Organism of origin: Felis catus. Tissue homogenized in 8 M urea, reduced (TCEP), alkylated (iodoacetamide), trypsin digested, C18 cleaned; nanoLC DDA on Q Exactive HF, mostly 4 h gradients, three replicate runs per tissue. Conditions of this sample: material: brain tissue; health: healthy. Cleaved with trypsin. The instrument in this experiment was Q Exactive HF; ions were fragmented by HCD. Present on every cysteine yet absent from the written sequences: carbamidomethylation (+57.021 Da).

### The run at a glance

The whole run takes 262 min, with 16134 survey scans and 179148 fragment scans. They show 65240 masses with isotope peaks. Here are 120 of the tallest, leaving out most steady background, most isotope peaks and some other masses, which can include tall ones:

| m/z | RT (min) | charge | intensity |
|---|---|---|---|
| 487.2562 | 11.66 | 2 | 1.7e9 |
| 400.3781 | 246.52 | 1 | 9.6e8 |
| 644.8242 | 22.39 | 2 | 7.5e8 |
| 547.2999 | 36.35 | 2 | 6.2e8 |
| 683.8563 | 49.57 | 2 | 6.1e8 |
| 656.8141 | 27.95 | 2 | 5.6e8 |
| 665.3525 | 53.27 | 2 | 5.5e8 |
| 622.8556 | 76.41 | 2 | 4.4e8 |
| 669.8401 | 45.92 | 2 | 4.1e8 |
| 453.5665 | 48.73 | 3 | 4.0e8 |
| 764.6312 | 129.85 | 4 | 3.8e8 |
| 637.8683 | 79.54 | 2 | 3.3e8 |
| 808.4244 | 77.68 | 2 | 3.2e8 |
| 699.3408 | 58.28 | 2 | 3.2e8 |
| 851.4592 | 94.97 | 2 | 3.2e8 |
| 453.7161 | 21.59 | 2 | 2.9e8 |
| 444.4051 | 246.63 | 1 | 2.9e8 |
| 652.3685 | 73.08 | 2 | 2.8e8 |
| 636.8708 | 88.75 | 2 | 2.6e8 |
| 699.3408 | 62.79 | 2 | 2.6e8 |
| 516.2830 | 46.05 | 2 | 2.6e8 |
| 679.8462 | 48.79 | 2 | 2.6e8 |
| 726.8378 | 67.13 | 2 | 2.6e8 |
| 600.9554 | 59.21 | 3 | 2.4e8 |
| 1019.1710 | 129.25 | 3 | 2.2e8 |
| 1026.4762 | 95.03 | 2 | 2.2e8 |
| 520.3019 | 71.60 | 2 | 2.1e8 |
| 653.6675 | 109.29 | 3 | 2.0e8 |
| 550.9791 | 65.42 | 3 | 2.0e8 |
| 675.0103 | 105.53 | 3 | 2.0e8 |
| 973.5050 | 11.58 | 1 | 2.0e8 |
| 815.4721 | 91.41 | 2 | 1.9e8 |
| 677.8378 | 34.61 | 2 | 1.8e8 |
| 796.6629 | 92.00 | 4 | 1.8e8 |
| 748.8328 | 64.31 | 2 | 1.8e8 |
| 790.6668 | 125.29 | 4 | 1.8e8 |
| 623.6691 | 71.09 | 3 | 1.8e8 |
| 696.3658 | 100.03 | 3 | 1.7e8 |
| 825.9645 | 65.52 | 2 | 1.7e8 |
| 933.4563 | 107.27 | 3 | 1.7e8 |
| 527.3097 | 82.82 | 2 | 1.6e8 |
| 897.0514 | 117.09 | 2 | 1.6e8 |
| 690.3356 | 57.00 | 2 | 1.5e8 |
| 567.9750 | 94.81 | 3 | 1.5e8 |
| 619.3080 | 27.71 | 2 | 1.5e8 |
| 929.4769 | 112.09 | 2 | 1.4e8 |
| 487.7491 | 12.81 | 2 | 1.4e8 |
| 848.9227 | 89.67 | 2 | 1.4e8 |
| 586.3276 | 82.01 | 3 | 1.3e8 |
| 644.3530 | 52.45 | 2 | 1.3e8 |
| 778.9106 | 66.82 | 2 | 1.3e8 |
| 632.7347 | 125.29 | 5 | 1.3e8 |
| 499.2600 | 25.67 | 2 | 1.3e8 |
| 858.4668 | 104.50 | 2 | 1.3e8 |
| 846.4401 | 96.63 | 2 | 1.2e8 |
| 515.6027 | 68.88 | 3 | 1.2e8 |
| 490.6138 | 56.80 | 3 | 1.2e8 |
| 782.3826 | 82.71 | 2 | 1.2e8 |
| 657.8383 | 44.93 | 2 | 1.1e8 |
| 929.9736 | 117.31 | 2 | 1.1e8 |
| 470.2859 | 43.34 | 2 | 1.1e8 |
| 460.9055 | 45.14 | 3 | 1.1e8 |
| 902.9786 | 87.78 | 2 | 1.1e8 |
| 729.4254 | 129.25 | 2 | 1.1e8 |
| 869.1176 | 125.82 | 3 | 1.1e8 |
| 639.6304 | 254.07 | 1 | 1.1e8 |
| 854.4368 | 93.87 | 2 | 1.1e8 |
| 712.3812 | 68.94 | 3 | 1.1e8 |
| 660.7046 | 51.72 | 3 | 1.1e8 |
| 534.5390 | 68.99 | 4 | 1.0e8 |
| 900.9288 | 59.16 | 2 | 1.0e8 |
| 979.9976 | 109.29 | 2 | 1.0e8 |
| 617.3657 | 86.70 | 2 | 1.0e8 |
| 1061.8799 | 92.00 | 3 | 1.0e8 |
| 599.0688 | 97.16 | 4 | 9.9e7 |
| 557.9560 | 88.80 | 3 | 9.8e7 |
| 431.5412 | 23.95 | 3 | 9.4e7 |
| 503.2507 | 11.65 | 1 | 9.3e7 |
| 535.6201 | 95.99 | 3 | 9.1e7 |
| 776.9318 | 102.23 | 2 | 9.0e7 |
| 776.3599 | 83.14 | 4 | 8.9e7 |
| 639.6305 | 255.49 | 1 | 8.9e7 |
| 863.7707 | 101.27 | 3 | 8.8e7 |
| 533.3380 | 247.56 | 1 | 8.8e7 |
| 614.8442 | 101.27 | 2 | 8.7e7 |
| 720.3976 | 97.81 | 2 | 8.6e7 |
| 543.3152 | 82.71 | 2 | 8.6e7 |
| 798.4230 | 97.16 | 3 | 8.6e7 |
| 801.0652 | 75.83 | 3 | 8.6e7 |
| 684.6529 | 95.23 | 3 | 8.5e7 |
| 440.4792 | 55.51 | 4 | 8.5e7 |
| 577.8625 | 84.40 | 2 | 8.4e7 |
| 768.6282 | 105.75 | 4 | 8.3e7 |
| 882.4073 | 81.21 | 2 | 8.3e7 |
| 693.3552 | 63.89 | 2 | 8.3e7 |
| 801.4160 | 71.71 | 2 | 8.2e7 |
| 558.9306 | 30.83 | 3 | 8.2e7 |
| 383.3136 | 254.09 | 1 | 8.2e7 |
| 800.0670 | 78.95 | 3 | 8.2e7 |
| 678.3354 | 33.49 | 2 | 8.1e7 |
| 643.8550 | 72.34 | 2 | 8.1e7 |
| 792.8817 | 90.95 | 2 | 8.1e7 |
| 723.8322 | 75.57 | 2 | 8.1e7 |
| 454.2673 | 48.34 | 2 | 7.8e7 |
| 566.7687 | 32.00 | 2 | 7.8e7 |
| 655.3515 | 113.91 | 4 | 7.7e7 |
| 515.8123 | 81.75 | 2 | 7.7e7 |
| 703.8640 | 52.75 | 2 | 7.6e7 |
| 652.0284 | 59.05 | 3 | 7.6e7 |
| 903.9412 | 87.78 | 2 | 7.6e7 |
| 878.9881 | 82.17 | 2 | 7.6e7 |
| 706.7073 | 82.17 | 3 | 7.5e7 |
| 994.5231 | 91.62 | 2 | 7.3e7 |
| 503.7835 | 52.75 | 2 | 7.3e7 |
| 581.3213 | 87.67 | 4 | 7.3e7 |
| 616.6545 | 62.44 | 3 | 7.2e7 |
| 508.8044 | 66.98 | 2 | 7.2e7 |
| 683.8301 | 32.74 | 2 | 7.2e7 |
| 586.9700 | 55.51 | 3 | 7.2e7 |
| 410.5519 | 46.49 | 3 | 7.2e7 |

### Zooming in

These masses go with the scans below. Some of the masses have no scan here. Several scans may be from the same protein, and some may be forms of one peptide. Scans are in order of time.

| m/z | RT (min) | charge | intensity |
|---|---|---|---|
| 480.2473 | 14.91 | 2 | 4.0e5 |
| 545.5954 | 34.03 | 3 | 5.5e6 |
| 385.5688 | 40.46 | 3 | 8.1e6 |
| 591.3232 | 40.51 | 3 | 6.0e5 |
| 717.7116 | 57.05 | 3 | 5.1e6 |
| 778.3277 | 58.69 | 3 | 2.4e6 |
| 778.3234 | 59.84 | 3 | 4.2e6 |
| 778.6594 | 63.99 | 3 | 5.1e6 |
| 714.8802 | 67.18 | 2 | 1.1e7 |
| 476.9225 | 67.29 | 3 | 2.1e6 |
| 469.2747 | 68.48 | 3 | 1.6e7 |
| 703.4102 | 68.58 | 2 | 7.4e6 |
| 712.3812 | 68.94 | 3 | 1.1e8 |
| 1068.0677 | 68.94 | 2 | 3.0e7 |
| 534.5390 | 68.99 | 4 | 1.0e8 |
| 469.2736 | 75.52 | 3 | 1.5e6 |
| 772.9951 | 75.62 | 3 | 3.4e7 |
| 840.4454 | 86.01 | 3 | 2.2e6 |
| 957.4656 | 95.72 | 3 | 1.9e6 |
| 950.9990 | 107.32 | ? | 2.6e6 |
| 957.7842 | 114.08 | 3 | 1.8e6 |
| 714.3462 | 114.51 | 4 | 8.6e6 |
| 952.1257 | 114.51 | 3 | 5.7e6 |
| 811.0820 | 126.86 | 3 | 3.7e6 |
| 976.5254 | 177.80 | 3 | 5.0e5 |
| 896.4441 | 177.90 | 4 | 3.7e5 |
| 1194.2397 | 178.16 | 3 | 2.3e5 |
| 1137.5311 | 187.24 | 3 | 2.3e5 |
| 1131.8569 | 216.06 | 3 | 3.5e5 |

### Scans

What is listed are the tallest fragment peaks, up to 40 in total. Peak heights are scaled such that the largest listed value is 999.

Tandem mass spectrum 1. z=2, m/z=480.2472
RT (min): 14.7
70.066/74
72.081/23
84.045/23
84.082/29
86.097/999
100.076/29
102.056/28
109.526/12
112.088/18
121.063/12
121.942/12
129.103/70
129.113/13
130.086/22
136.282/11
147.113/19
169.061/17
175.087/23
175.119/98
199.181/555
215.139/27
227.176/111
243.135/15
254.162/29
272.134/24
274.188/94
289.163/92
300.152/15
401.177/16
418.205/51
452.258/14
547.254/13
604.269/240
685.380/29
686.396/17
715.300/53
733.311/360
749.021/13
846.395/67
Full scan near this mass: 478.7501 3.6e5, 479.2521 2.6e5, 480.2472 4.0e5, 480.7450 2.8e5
Sequence: LLEGEENR
Probability correct: 99%
Matched peaks: 175.119 y1 | 289.163 y2 | 418.205 y3 | 547.254 y4 | 604.269 y5 | 733.311 y6 | 846.395 y7 | 227.176 b2 | 272.134 y2-NH3 | 401.177 y3-NH3 | 715.300 y6-H2O | 199.181 a2 | 215.139 int. LE-CO | 243.135 int. LE | 84.045 immonium E-H2O | 86.097 immonium L/I | 102.056 immonium E | 112.088 immonium R-NH3 | 129.113 immonium R

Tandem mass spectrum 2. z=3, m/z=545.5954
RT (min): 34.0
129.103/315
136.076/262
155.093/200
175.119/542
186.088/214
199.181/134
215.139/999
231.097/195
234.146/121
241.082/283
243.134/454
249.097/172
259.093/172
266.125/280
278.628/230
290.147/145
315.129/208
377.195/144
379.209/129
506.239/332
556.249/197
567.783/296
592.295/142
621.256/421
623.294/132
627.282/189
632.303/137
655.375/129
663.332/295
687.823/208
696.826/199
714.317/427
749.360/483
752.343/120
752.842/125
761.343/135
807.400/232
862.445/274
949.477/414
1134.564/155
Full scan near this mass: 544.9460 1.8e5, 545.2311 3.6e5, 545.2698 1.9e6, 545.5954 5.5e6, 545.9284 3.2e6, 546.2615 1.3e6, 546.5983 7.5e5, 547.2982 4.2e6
Sequence: LEEEGQSLKDEMAR
Probability correct: 99%
Matched peaks: 175.119 y1 | 377.195 y3 | 506.239 y4 | 749.360 y6 | 862.445 y7 | 949.477 y8 | 1134.564 y10 | 567.783 y10++ | 632.303 y11++ | 696.826 y12++ | 761.343 y13++ | 243.134 b2 | 623.294 y11-H2O++ | 687.823 y12-H2O++ | 752.343 y13-H2O++ | 215.139 a2 | 186.088 int. GQ | 231.097 int. EE-CO | 241.082 int. EE-H2O | 259.093 int. EE | 315.129 int. EGQ | 752.842 y13-H2O++ M+1
Another precursor seems to contribute: HQLLEADISAHEDR (3+, m/z 545.27): 266.125 b2 | 290.147 y2 | 379.209 b3 | 556.249 y4 | 627.282 y5 | 714.317 y6 | 807.400 b7

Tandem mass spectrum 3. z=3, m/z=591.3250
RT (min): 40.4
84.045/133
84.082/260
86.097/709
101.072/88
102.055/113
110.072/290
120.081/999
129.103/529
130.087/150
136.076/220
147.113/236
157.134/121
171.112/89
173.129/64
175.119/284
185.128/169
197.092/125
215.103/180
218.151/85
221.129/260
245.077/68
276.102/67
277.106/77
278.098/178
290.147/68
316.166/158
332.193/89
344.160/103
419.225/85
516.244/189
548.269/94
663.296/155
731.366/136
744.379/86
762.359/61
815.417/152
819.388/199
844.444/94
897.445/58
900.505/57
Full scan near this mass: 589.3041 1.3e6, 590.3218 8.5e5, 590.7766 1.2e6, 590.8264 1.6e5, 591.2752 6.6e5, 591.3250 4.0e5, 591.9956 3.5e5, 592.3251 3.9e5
Sequence: RLCAATAAILSKPEDR
Probability correct: 90%
Matched peaks: 175.119 y1 | 290.147 y2 | 516.244 y4 | 731.366 y6 | 844.444 y7 | 744.379 b7 | 815.417 b8 | 84.045 immonium E-H2O | 84.082 immonium K-NH3 | 86.097 immonium L/I | 102.055 immonium E

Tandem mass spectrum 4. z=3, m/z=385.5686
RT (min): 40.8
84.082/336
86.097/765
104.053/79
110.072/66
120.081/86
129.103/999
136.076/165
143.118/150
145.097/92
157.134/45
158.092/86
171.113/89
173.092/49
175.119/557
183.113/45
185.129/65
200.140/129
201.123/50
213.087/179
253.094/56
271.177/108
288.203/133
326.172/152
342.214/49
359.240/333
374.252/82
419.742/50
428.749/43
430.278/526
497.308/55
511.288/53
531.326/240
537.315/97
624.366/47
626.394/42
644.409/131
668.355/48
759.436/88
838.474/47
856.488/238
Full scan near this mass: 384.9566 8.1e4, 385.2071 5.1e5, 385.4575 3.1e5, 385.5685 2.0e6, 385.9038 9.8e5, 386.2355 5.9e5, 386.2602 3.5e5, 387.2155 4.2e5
Sequence: VAKPDLTAALR
Probability correct: 99%
Matched peaks: 175.119 y1 | 288.203 y2 | 359.240 y3 | 430.278 y4 | 531.326 y5 | 644.409 y6 | 759.436 y7 | 856.488 y8 | 428.749 y8++ | 171.113 b2 | 511.288 b5 | 624.366 b6 | 158.092 y1-NH3 | 271.177 y2-NH3 | 342.214 y3-NH3 | 626.394 y6-H2O | 838.474 y8-H2O | 419.742 y8-H2O++ | 143.118 a2 | 145.097 int. TA-CO | 157.134 int. AL-CO | 173.092 int. TA | 185.129 int. AL | 200.140 int. AK | 213.087 int. PD | 326.172 int. PDL | 84.082 immonium K-NH3 | 86.097 immonium L/I

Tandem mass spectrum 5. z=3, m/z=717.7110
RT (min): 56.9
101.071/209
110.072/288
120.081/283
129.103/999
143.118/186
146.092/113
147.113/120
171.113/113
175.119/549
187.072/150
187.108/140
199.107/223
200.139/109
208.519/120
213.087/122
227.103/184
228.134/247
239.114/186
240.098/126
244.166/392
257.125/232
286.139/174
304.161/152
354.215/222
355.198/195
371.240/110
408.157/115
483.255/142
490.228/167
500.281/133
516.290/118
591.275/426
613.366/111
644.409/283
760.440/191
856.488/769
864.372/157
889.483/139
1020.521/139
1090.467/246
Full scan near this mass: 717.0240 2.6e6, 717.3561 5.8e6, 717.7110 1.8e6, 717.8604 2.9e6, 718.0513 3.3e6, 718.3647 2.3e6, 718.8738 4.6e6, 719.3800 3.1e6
Relative to scan 4, the neutral mass is about 996.43 Da heavier. The peaks in common include that scan's y1, y6 and y8.
Sequence: QQIHVEM[Oxidation]DVAKPDLTAALR
Probability correct: 60%
Matched peaks: 175.119 y1 | 644.409 y6 | 856.488 y8 | 257.125 b2 | 239.114 b2-H2O | 240.098 b2-NH3 | 490.228 b8-H2O++ | 101.071 a1 | 110.072 immonium H
Another precursor seems to contribute: ADVQMEFIQQPK (2+, m/z 717.36): 147.113 y1 | 187.072 b2 | 244.166 y2 | 286.139 b3 | 500.281 y4 | 613.366 y5 | 760.440 y6 | 889.483 y7 | 1020.521 y8

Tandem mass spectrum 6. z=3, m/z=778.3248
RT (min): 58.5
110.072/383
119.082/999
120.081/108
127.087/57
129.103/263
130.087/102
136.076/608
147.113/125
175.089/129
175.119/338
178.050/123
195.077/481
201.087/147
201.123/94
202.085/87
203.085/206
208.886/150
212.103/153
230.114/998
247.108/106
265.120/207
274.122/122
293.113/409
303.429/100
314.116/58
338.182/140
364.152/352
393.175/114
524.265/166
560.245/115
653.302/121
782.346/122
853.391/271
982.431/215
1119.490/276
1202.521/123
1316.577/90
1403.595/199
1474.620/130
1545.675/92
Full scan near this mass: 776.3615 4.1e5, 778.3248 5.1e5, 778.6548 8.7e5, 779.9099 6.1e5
Sequence: TQYEAM[Oxidation]AASNMHEAEEWYR
Probability correct: 65%
Competing matches: TQYEAMAASNM[Oxidation]HEAEEWYR, probability 35%
Matched peaks for the leading candidate: 175.119 y1 | 338.182 y2 | 524.265 y3 | 653.302 y4 | 782.346 y5 | 853.391 y6 | 982.431 y7 | 1119.490 y8 | 560.245 y8++ | 230.114 b2 | 393.175 b3 | 212.103 b2-H2O | 201.087 int. EA | 202.085 int. SN | 265.120 int. YE-CO | 293.113 int. YE | 364.152 int. YEA | 110.072 immonium H | 136.076 immonium Y

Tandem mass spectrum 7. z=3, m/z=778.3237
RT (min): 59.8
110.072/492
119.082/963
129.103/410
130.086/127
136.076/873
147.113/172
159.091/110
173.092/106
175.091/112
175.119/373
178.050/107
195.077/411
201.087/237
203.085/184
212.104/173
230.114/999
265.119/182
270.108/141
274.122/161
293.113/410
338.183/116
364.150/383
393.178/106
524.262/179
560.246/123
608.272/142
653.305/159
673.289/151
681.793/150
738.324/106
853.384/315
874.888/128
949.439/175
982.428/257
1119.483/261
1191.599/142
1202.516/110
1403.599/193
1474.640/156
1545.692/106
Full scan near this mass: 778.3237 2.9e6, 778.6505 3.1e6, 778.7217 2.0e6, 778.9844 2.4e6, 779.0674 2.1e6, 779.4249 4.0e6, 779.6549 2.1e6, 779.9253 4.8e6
Sequence: TQYEAM[Oxidation]AASNMHEAEEWYR
Probability correct: 60%
Competing matches: TQYEAMAASNM[Oxidation]HEAEEWYR, probability 40%
Matched peaks for the leading candidate: 175.119 y1 | 338.183 y2 | 524.262 y3 | 653.305 y4 | 853.384 y6 | 982.428 y7 | 1119.483 y8 | 560.246 y8++ | 230.114 b2 | 393.178 b3 | 212.104 b2-H2O | 173.092 int. EA-CO | 201.087 int. EA | 265.119 int. YE-CO | 293.113 int. YE | 364.150 int. YEA | 110.072 immonium H | 136.076 immonium Y | 159.091 immonium W

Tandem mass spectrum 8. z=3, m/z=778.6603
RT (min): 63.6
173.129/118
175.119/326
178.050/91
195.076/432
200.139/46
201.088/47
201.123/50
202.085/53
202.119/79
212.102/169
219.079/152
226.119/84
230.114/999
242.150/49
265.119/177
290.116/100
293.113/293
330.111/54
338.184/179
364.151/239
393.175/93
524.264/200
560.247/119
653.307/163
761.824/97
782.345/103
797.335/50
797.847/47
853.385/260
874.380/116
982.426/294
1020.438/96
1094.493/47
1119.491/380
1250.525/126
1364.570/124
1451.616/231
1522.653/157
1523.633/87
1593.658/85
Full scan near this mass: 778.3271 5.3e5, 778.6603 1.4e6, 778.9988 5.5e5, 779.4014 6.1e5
Sequence: TQYEAM[Oxidation]AASNMHEAEEWYR selected as M+1
Probability correct: 99%
Matched peaks: 175.119 y1 | 338.184 y2 | 524.264 y3 | 653.307 y4 | 782.345 y5 | 853.385 y6 | 982.426 y7 | 1119.491 y8 | 560.247 y8++ | 1250.525 y9 | 1364.570 y10 | 1451.616 y11 | 1522.653 y12 | 761.824 y12++ | 1593.658 y13 | 797.335 y13++ | 230.114 b2 | 393.175 b3 | 212.102 b2-H2O | 202.119 a2 | 201.088 int. EA | 202.085 int. SN | 219.079 int. AM[Oxidation] | 265.119 int. YE-CO | 290.116 int. AM[Oxidation]A | 293.113 int. YE | 364.151 int. YEA

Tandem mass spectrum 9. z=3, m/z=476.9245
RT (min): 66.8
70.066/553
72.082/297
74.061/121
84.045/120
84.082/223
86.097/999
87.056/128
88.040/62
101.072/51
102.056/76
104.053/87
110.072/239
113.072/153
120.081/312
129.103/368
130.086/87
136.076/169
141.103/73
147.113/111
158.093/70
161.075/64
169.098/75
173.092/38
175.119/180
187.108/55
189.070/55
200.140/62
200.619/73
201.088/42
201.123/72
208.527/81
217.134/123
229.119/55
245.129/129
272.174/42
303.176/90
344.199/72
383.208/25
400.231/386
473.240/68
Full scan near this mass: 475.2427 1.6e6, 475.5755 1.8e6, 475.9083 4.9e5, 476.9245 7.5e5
Sequence: PFVELDTNLPAGR
Probability correct: 99%
Matched peaks: 175.119 y1 | 303.176 y3 | 400.231 y4 | 200.619 y4++ | 245.129 b2 | 344.199 b3 | 473.240 b4 | 158.093 y1-NH3 | 383.208 y4-NH3 | 217.134 a2 | 141.103 int. PA-CO | 169.098 int. PA | 201.123 int. VE-CO | 229.119 int. VE | 70.066 immonium P | 72.082 immonium V | 74.061 immonium T | 84.045 immonium E-H2O | 86.097 immonium L/I | 87.056 immonium N | 88.040 immonium D | 102.056 immonium E | 120.081 immonium F

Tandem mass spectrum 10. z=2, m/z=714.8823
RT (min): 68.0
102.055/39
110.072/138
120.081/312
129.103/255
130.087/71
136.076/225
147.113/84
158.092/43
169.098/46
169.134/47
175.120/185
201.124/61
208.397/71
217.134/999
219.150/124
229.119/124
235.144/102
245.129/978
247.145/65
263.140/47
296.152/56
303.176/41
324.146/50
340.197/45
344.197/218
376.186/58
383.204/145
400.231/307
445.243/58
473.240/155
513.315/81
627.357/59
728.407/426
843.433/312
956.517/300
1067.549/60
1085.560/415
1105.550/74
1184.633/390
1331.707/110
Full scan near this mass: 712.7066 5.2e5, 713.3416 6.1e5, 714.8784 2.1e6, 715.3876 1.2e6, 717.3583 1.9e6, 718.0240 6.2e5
Same neutral mass as scan 9, in a different charge state. Shared peaks include scan 9's b2, b3, b4, y1, y3 and y4.
Sequence: PFVELDTNLPAGR
Probability correct: 99%
Matched peaks: 175.120 y1 | 303.176 y3 | 400.231 y4 | 513.315 y5 | 627.357 y6 | 728.407 y7 | 843.433 y8 | 956.517 y9 | 1085.560 y10 | 1184.633 y11 | 1331.707 y12 | 245.129 b2 | 344.197 b3 | 473.240 b4 | 158.092 y1-NH3 | 383.204 y4-NH3 | 1067.549 y10-H2O | 217.134 a2 | 445.243 a4 | 169.098 int. PA | 201.124 int. VE-CO | 219.150 int. FV-CO | 229.119 int. VE | 247.145 int. FV | 376.186 int. FVE | 102.055 immonium E | 120.081 immonium F

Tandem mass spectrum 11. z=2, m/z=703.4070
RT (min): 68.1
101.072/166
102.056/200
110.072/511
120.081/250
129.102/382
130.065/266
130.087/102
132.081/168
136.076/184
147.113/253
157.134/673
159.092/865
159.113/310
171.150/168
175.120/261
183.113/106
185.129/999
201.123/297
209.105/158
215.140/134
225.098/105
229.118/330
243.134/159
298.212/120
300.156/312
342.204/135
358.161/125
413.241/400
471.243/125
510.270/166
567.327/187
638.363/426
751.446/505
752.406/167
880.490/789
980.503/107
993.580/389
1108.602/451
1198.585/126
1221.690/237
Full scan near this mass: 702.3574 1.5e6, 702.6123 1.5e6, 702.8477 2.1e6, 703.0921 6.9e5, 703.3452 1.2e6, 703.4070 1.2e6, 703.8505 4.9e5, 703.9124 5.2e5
Sequence: LALDIEIATYRK
Probability correct: 90%
Competing matches: IALDIEIATYRK, probability 10%
Matched peaks for the leading candidate: 147.113 y1 | 567.327 y4 | 638.363 y5 | 751.446 y6 | 880.490 y7 | 993.580 y8 | 1108.602 y9 | 1221.690 y10 | 185.129 b2 | 298.212 b3 | 413.241 b4 | 129.102 y1-H2O | 130.087 y1-NH3 | 157.134 a2 | 201.123 int. LD-CO | 215.140 int. IE-CO | 229.118 int. LD | 243.134 int. IE | 300.156 int. ALD | 342.204 int. LDI | 358.161 int. DIE | 471.243 int. LDIE | 102.056 immonium E | 136.076 immonium Y

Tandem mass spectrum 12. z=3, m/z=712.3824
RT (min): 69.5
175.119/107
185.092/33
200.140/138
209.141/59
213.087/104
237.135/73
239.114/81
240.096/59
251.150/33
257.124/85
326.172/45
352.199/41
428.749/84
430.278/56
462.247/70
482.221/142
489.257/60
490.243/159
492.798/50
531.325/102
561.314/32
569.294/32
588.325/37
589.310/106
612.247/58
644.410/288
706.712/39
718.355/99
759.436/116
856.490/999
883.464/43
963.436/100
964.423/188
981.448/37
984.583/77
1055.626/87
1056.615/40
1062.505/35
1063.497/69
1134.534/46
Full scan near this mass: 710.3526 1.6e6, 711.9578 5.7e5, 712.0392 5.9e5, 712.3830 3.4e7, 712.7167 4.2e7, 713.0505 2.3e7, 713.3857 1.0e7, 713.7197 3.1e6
Relative to scan 4, the neutral mass is about 980.44 Da heavier. Recurring here: that scan's y1, y4, y5, y6, y7, y8 and y8++.
Sequence: QQIHVEMDVAKPDLTAALR
Probability correct: 99%
Matched peaks: 175.119 y1 | 430.278 y4 | 531.325 y5 | 644.410 y6 | 759.436 y7 | 856.490 y8 | 428.749 y8++ | 984.583 y9 | 492.798 y9++ | 1055.626 y10 | 883.464 y16++ | 257.124 b2 | 981.448 b8 | 239.114 b2-H2O | 240.096 b2-NH3 | 352.199 b3-H2O | 489.257 b4-H2O | 490.243 b4-NH3 | 588.325 b5-H2O | 589.310 b5-NH3 | 718.355 b6-NH3 | 963.436 b8-H2O | 964.423 b8-NH3 | 482.221 b8-H2O++ | 1062.505 b9-H2O | 1063.497 b9-NH3 | 1134.534 b10-NH3 | 706.712 precursor-NH3+++ | 185.092 int. PD-CO | 200.140 int. AK | 209.141 int. HV-CO | 213.087 int. PD | 237.135 int. HV | 251.150 int. IH | 326.172 int. PDL | 569.294 int. PDLTAA

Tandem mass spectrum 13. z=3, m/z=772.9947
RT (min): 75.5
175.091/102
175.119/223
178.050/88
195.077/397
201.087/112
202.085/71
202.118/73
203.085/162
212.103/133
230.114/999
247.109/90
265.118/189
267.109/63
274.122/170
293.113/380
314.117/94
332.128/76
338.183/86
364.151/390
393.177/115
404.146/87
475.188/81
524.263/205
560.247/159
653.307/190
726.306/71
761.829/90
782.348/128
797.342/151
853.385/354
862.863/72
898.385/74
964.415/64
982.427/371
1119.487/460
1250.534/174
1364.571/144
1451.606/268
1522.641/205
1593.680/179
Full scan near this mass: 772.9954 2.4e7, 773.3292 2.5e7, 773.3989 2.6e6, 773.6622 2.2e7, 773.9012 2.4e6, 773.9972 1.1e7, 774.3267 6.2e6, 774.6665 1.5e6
Sequence: TQYEAMAASNMHEAEEWYR
Probability correct: 99%
Matched peaks: 175.119 y1 | 338.183 y2 | 524.263 y3 | 653.307 y4 | 782.348 y5 | 853.385 y6 | 982.427 y7 | 1119.487 y8 | 560.247 y8++ | 1250.534 y9 | 1364.571 y10 | 1451.606 y11 | 726.306 y11++ | 1522.641 y12 | 761.829 y12++ | 1593.680 y13 | 797.342 y13++ | 862.863 y14++ | 898.385 y15++ | 230.114 b2 | 393.177 b3 | 964.415 y7-H2O | 212.103 b2-H2O | 202.118 a2 | 175.091 int. AM-CO | 201.087 int. EA | 202.085 int. SN | 203.085 int. AM | 265.118 int. YE-CO | 267.109 int. HE | 274.122 int. AMA | 293.113 int. YE | 314.117 int. EAM-H2O | 332.128 int. EAM | 364.151 int. YEA

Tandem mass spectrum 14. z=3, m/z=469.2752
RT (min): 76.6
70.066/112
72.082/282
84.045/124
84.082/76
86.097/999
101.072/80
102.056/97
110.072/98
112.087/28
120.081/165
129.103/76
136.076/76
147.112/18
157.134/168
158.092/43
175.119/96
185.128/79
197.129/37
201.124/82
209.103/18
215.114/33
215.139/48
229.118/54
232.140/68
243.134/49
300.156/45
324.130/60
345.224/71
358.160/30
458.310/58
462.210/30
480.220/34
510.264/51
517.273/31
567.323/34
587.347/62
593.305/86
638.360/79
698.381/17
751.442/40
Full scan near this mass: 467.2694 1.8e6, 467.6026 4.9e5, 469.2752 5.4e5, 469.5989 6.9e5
The same neutral mass as scan 11, in a different charge state, but 8 min later. Shared peaks include scan 11's b2, y1, y4, y5 and y6.
Sequence: LALDIEIATYRK
Probability correct: 80%
Competing matches: IALDIEIATYRK, probability 5%
Matched peaks for the leading candidate: 147.112 y1 | 567.323 y4 | 638.360 y5 | 751.442 y6 | 185.128 b2 | 129.103 y1-H2O | 157.134 a2 | 300.156 int. ALD | 358.160 int. DIE | 84.045 immonium E-H2O | 84.082 immonium K-NH3 | 86.097 immonium L/I | 102.056 immonium E | 112.087 immonium R-NH3 | 136.076 immonium Y
Another precursor seems to contribute: EGHVGLVQELLGR (3+, m/z 469.60): 175.119 y1 | 232.140 y2 | 324.130 b3 | 345.224 y3 | 458.310 y4 | 480.220 b5 | 587.347 y5 | 593.305 b6

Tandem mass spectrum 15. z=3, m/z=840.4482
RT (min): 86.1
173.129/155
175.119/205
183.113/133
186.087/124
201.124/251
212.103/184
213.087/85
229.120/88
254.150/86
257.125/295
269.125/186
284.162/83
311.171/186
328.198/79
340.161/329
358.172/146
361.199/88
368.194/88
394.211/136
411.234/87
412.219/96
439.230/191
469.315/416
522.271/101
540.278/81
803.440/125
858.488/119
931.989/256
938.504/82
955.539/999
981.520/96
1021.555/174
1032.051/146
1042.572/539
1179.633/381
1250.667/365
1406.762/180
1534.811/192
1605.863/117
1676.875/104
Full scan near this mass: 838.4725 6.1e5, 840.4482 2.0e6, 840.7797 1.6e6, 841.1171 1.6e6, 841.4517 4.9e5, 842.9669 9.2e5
Sequence: AGQTVTVWAAGAGVAHSPPSTLVWR
Probability correct: 99%
Matched peaks: 175.119 y1 | 361.199 y2 | 858.488 y7 | 955.539 y8 | 1042.572 y9 | 1179.633 y10 | 1250.667 y11 | 1406.762 y13 | 1534.811 y15 | 1605.863 y16 | 803.440 y16++ | 1676.875 y17 | 931.989 y18++ | 981.520 y19++ | 1032.051 y20++ | 257.125 b3 | 358.172 b4 | 938.504 y8-NH3 | 340.161 b4-H2O | 439.230 b5-H2O | 540.278 b6-H2O | 173.129 int. TV-CO | 183.113 int. TV-H2O | 186.087 int. GQ | 201.124 int. TV

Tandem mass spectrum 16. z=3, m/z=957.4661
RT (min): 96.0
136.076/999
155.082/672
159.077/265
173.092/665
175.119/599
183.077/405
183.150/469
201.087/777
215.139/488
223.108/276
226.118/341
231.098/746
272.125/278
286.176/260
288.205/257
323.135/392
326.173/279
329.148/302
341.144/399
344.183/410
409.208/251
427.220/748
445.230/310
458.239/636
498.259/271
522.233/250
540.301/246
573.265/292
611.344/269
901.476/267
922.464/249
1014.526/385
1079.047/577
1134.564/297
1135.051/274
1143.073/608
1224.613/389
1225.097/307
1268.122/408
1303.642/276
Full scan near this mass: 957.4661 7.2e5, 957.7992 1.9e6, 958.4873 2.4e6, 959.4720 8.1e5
Sequence: EAASYQEALTRLEEEGQSLKDEM[Oxidation]AR
Probability correct: 60%
Matched peaks: 175.119 y1 | 522.233 y4 | 201.087 b2 | 272.125 b3 | 458.239 y4-CH4SO | 573.265 y5-CH4SO | 901.476 y8-CH4SO | 183.077 b2-H2O | 341.144 b4-H2O | 173.092 a2 | 286.176 int. ALT | 329.148 int. QEA | 136.076 immonium Y

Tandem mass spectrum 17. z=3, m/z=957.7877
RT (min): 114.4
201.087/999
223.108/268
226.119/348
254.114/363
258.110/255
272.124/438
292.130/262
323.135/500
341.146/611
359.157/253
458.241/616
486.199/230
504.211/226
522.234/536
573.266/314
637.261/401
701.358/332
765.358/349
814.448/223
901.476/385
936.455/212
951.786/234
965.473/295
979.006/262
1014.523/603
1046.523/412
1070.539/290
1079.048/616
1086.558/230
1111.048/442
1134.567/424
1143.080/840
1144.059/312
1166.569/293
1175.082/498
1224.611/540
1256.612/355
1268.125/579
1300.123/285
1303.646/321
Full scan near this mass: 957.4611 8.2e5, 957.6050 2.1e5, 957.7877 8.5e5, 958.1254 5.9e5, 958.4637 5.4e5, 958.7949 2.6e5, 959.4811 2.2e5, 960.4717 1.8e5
Sequence: EAASYQEALTRLEEEGQSLKDEM[Oxidation]AR selected as M+1
Probability correct: 90%
Matched peaks: 522.234 y4 | 637.261 y5 | 765.358 y6 | 965.473 y8 | 1046.523 y18++ | 1111.048 y19++ | 1256.612 y21++ | 1300.123 y22++ | 201.087 b2 | 272.124 b3 | 359.157 b4 | 573.266 y5-CH4SO | 701.358 y6-CH4SO | 814.448 y7-CH4SO | 901.476 y8-CH4SO | 1086.558 y10-CH4SO | 1014.523 y18-CH4SO++ | 1079.048 y19-CH4SO++ | 1224.611 y21-CH4SO++ | 1268.125 y22-CH4SO++ | 254.114 b3-H2O | 341.146 b4-H2O | 504.211 b5-H2O | 951.786 precursor-NH3+++ | 258.110 int. QE | 292.130 int. YQ

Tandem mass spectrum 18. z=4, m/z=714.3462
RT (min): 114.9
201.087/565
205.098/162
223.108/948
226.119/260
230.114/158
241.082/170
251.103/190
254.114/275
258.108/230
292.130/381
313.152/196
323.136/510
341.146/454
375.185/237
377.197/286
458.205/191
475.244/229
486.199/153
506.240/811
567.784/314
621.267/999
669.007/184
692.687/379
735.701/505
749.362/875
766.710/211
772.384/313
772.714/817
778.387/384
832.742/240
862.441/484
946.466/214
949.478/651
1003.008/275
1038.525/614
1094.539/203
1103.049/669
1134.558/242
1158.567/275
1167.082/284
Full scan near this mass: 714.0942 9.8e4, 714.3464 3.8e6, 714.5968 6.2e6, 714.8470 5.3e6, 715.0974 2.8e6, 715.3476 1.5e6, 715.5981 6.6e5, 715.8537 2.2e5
Against scan 2, this peptide measures about 1219.59 Da heavier. The peaks in common include scan 2's y3, y4, y6, y7, y8, y10 and y10++.
Sequence: EAASYQEALTRLEEEGQSLKDEMAR
Probability correct: 99%
Matched peaks: 377.197 y3 | 506.240 y4 | 621.267 y5 | 749.362 y6 | 375.185 y6++ | 862.441 y7 | 949.478 y8 | 475.244 y8++ | 1134.558 y10 | 567.784 y10++ | 946.466 y16++ | 1003.008 y17++ | 669.007 y17+++ | 1038.525 y18++ | 692.687 y18+++ | 1103.049 y19++ | 735.701 y19+++ | 1167.082 y20++ | 778.387 y20+++ | 832.742 y21+++ | 201.087 b2 | 1094.539 y19-NH3++ | 1158.567 y20-NH3++ | 254.114 b3-H2O | 341.146 b4-H2O | 223.108 int. SY-CO | 230.114 int. AAS | 251.103 int. SY | 258.108 int. QE | 292.130 int. YQ

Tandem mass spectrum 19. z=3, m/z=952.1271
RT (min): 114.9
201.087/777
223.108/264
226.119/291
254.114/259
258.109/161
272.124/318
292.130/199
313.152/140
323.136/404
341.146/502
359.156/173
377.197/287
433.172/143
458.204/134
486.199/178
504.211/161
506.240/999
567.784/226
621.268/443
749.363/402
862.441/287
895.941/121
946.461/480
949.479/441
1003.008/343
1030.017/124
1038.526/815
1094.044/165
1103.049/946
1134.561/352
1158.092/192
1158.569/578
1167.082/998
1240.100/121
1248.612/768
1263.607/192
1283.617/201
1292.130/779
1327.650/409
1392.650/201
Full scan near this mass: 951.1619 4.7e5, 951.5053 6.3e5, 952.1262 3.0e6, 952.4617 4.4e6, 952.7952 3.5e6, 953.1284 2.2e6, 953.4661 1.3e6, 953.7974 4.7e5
Same neutral mass as scan 18, at another charge and at about the same time. Shared peaks include that scan's y8, y10, y10++, y16++, y17++, y18++, y19++ and y20++.
Sequence: EAASYQEALTRLEEEGQSLKDEMAR
Probability correct: 99%
Matched peaks: 377.197 y3 | 506.240 y4 | 621.268 y5 | 749.363 y6 | 862.441 y7 | 949.479 y8 | 1134.561 y10 | 567.784 y10++ | 1263.607 y11 | 1392.650 y12 | 895.941 y15++ | 946.461 y16++ | 1003.008 y17++ | 1038.526 y18++ | 1103.049 y19++ | 1167.082 y20++ | 1248.612 y21++ | 1292.130 y22++ | 1327.650 y23++ | 201.087 b2 | 272.124 b3 | 359.156 b4 | 1030.017 y18-NH3++ | 1094.044 y19-H2O++ | 1158.569 y20-NH3++ | 1240.100 y21-NH3++ | 1283.617 y22-NH3++ | 254.114 b3-H2O | 341.146 b4-H2O | 504.211 b5-H2O | 258.109 int. QE | 292.130 int. YQ

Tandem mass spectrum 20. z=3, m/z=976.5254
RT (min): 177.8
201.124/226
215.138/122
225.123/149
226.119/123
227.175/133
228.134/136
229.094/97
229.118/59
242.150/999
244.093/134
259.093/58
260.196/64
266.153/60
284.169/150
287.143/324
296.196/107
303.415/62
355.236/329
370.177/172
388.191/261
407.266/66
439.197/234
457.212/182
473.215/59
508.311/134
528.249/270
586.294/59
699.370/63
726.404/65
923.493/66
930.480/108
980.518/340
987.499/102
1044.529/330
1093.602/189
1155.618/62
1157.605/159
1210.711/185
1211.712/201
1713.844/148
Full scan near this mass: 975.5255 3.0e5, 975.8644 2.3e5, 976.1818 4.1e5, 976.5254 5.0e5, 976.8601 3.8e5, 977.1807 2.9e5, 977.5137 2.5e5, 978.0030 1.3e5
Sequence: no reliable match

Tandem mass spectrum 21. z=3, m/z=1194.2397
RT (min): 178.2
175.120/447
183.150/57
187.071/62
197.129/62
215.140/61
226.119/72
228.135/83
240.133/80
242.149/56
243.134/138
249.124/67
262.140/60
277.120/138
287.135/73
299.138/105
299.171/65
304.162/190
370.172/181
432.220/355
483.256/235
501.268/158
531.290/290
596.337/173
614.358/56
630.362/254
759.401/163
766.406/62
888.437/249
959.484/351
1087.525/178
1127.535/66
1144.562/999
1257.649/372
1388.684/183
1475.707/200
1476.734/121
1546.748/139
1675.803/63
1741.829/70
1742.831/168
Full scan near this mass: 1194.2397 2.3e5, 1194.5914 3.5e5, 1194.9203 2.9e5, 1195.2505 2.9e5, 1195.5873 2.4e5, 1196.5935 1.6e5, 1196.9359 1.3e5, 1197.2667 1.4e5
Sequence: ASGATILSTLANLEGEETFEASMLGQAEEVVQER
Probability correct: 99%
Matched peaks: 175.120 y1 | 304.162 y2 | 432.220 y3 | 531.290 y4 | 630.362 y5 | 759.401 y6 | 888.437 y7 | 959.484 y8 | 1087.525 y9 | 1144.562 y10 | 1257.649 y11 | 1388.684 y12 | 1475.707 y13 | 1546.748 y14 | 1675.803 y15 | 287.135 b4 | 501.268 b6 | 614.358 b7 | 1127.535 y10-NH3 | 370.172 b5-H2O | 483.256 b6-H2O | 596.337 b7-H2O | 187.071 int. EG | 197.129 int. TI-H2O | 215.140 int. TI | 228.135 int. NL | 243.134 int. LE | 249.124 int. TF | 277.120 int. FE | 299.171 int. LAN

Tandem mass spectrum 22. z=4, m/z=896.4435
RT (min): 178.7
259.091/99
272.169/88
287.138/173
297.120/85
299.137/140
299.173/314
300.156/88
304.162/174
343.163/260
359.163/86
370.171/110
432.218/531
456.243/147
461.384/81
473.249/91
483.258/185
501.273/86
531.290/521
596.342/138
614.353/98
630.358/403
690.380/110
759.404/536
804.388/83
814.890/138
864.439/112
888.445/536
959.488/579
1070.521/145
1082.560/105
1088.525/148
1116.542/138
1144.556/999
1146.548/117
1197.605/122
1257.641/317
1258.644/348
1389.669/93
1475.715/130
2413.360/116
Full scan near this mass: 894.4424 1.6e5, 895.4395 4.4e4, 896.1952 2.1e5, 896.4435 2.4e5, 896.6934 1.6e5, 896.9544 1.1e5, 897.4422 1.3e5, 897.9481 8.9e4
Sequence: ASGATILSTLANLEGEETFEASMLGQAEEVVQER selected as M+2
Probability correct: 75%
Competing matches: ASGATILSTLAN[Deamidated]LEGEETFEASMLGQAEEVVQER selected as M+1, probability 15%
Matched peaks for the leading candidate: 304.162 y2 | 432.218 y3 | 531.290 y4 | 630.358 y5 | 759.404 y6 | 888.445 y7 | 959.488 y8 | 1144.556 y10 | 1257.641 y11 | 1475.715 y13 | 287.138 b4 | 501.273 b6 | 614.353 b7 | 1070.521 y9-NH3 | 370.171 b5-H2O | 483.258 b6-H2O | 596.342 b7-H2O | 299.173 int. LAN | 300.156 int. LEG | 456.243 int. EVVQ | 1258.644 y11 M+1

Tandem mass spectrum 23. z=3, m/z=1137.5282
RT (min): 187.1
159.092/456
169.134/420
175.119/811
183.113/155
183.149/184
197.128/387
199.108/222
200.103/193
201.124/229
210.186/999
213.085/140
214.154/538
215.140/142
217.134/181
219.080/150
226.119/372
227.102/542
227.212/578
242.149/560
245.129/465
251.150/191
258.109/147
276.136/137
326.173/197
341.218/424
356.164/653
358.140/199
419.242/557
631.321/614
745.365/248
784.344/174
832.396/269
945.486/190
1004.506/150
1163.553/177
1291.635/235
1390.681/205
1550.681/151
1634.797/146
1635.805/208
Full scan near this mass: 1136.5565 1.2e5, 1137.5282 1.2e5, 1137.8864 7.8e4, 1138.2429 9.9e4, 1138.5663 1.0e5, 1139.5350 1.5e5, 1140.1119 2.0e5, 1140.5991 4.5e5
Sequence: QLMSNPEMMVQIMENPFVQSMLSNPDLMR
Probability correct: 90%
Matched peaks: 175.119 y1 | 419.242 y3 | 631.321 y5 | 745.365 y6 | 832.396 y7 | 945.486 y8 | 1163.553 y10 | 1390.681 y12 | 1634.797 y14 | 242.149 b2 | 356.164 b3-NH3 | 214.154 a2 | 183.113 int. LS-H2O | 199.108 int. PE-CO | 201.124 int. LS | 213.085 int. PD | 217.134 int. LM-CO | 219.080 int. MS | 227.102 int. PE | 245.129 int. LM | 326.173 int. PDL | 341.218 int. VQI | 358.140 int. PEM | 1635.805 y14 M+1

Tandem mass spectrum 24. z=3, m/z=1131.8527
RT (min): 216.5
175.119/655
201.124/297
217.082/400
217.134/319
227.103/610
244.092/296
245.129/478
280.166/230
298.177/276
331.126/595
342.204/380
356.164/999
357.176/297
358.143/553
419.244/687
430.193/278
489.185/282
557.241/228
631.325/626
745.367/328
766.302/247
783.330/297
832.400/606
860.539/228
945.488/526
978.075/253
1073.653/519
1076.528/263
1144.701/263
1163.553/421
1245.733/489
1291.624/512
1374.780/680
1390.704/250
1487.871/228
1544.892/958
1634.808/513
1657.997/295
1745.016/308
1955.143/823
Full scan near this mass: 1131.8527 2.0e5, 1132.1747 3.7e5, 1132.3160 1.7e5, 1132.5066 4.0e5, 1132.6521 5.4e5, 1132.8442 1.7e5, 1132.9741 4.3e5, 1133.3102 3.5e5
Relative to scan 23, this peptide measures about 17.03 Da lighter. The peaks in common include that scan's y1, y3, y5, y6, y7, y8, y10 and y14.
Sequence: [Gln->pyro-Glu]-QLMSNPEMMVQIMENPFVQSMLSNPDLMR
Probability correct: 99%
Matched peaks: 175.119 y1 | 419.244 y3 | 631.325 y5 | 745.367 y6 | 832.400 y7 | 945.488 y8 | 1076.528 y9 | 1163.553 y10 | 1291.624 y11 | 1634.808 y14 | 356.164 b3 | 557.241 b5 | 783.330 b7 | 766.302 b7-NH3 | 201.124 int. LS | 217.134 int. PF-CO | 227.103 int. PE | 244.092 int. EN | 245.129 int. PF | 358.143 int. PEM | 489.185 int. PEMM
Another precursor seems to contribute: SENVQDLLLLDVTPLSLGIETAGGVMTVLIKR (3+, m/z 1132.30): 217.082 b2 | 331.126 b3 | 430.193 b4 | 860.539 y7 | 1073.653 y10 | 1245.733 y12 | 1374.780 y13 | 1487.871 y14 | 1544.892 y15 | 1955.143 y19

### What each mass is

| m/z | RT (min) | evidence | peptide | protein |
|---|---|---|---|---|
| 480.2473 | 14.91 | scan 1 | LLEGEENR | GFAP |
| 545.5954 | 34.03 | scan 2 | LEEEGQSLKDEMAR | GFAP |
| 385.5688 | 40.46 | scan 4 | VAKPDLTAALR | GFAP |
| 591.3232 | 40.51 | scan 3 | RLCAATAAILSKPEDR | DDT |
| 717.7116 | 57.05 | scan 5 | QQIHVEM[Oxidation]DVAKPDLTAALR (uncertain) | GFAP, if the peptide is right |
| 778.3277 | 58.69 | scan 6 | TQYEAM[Oxidation]AASNMHEAEEWYR (site uncertain) | GFAP |
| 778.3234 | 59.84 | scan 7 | TQYEAM[Oxidation]AASNMHEAEEWYR (site uncertain) | GFAP |
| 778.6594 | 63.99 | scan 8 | TQYEAM[Oxidation]AASNMHEAEEWYR selected as M+1 | GFAP |
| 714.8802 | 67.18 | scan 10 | PFVELDTNLPAGR | DDT |
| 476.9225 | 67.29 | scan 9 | PFVELDTNLPAGR | DDT |
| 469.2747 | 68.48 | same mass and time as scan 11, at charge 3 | LALDIEIATYRK | GFAP |
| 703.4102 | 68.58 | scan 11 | LALDIEIATYRK | GFAP |
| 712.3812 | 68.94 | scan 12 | QQIHVEMDVAKPDLTAALR | GFAP |
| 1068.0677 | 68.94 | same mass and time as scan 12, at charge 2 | QQIHVEMDVAKPDLTAALR | GFAP |
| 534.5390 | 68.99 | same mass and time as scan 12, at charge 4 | QQIHVEMDVAKPDLTAALR | GFAP |
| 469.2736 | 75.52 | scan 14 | LALDIEIATYRK (I or L uncertain) | GFAP |
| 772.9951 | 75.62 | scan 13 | TQYEAMAASNMHEAEEWYR | GFAP |
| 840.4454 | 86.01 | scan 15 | AGQTVTVWAAGAGVAHSPPSTLVWR | LMNB2 |
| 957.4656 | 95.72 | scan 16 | EAASYQEALTRLEEEGQSLKDEM[Oxidation]AR (uncertain) | GFAP, if the peptide is right |
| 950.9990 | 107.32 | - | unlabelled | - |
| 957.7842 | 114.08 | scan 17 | EAASYQEALTRLEEEGQSLKDEM[Oxidation]AR selected as M+1 | GFAP |
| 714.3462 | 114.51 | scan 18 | EAASYQEALTRLEEEGQSLKDEMAR | GFAP |
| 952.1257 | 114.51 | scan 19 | EAASYQEALTRLEEEGQSLKDEMAR | GFAP |
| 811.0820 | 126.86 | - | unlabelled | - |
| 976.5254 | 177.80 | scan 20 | unlabelled | - |
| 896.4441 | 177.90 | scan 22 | ASGATILSTLANLEGEETFEASMLGQAEEVVQER selected as M+2 (uncertain) | TCP1 |
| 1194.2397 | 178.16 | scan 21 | ASGATILSTLANLEGEETFEASMLGQAEEVVQER | TCP1 |
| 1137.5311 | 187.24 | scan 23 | QLMSNPEMMVQIMENPFVQSMLSNPDLMR | UBQLN1 |
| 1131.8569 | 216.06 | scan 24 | [Gln->pyro-Glu]-QLMSNPEMMVQIMENPFVQSMLSNPDLMR | UBQLN1 |

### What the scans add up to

- Scans 1, 2, 4, 6, 7, 8, 11, 12, 13, 14, 17, 18 and 19: 7 peptides of Glial fibrillary acidic protein (GFAP, A0ABI7WV05). These scans cover residues 218-236, 240-258, 320-344 and 357-376 of its 472 residues. Scans 5 and 16 may belong here too.
- Scans 3, 9 and 10: 2 peptides of D-dopachrome decarboxylase (DDT, M3WBD6). These scans cover residues 2-14 and 22-37 of its 118 residues.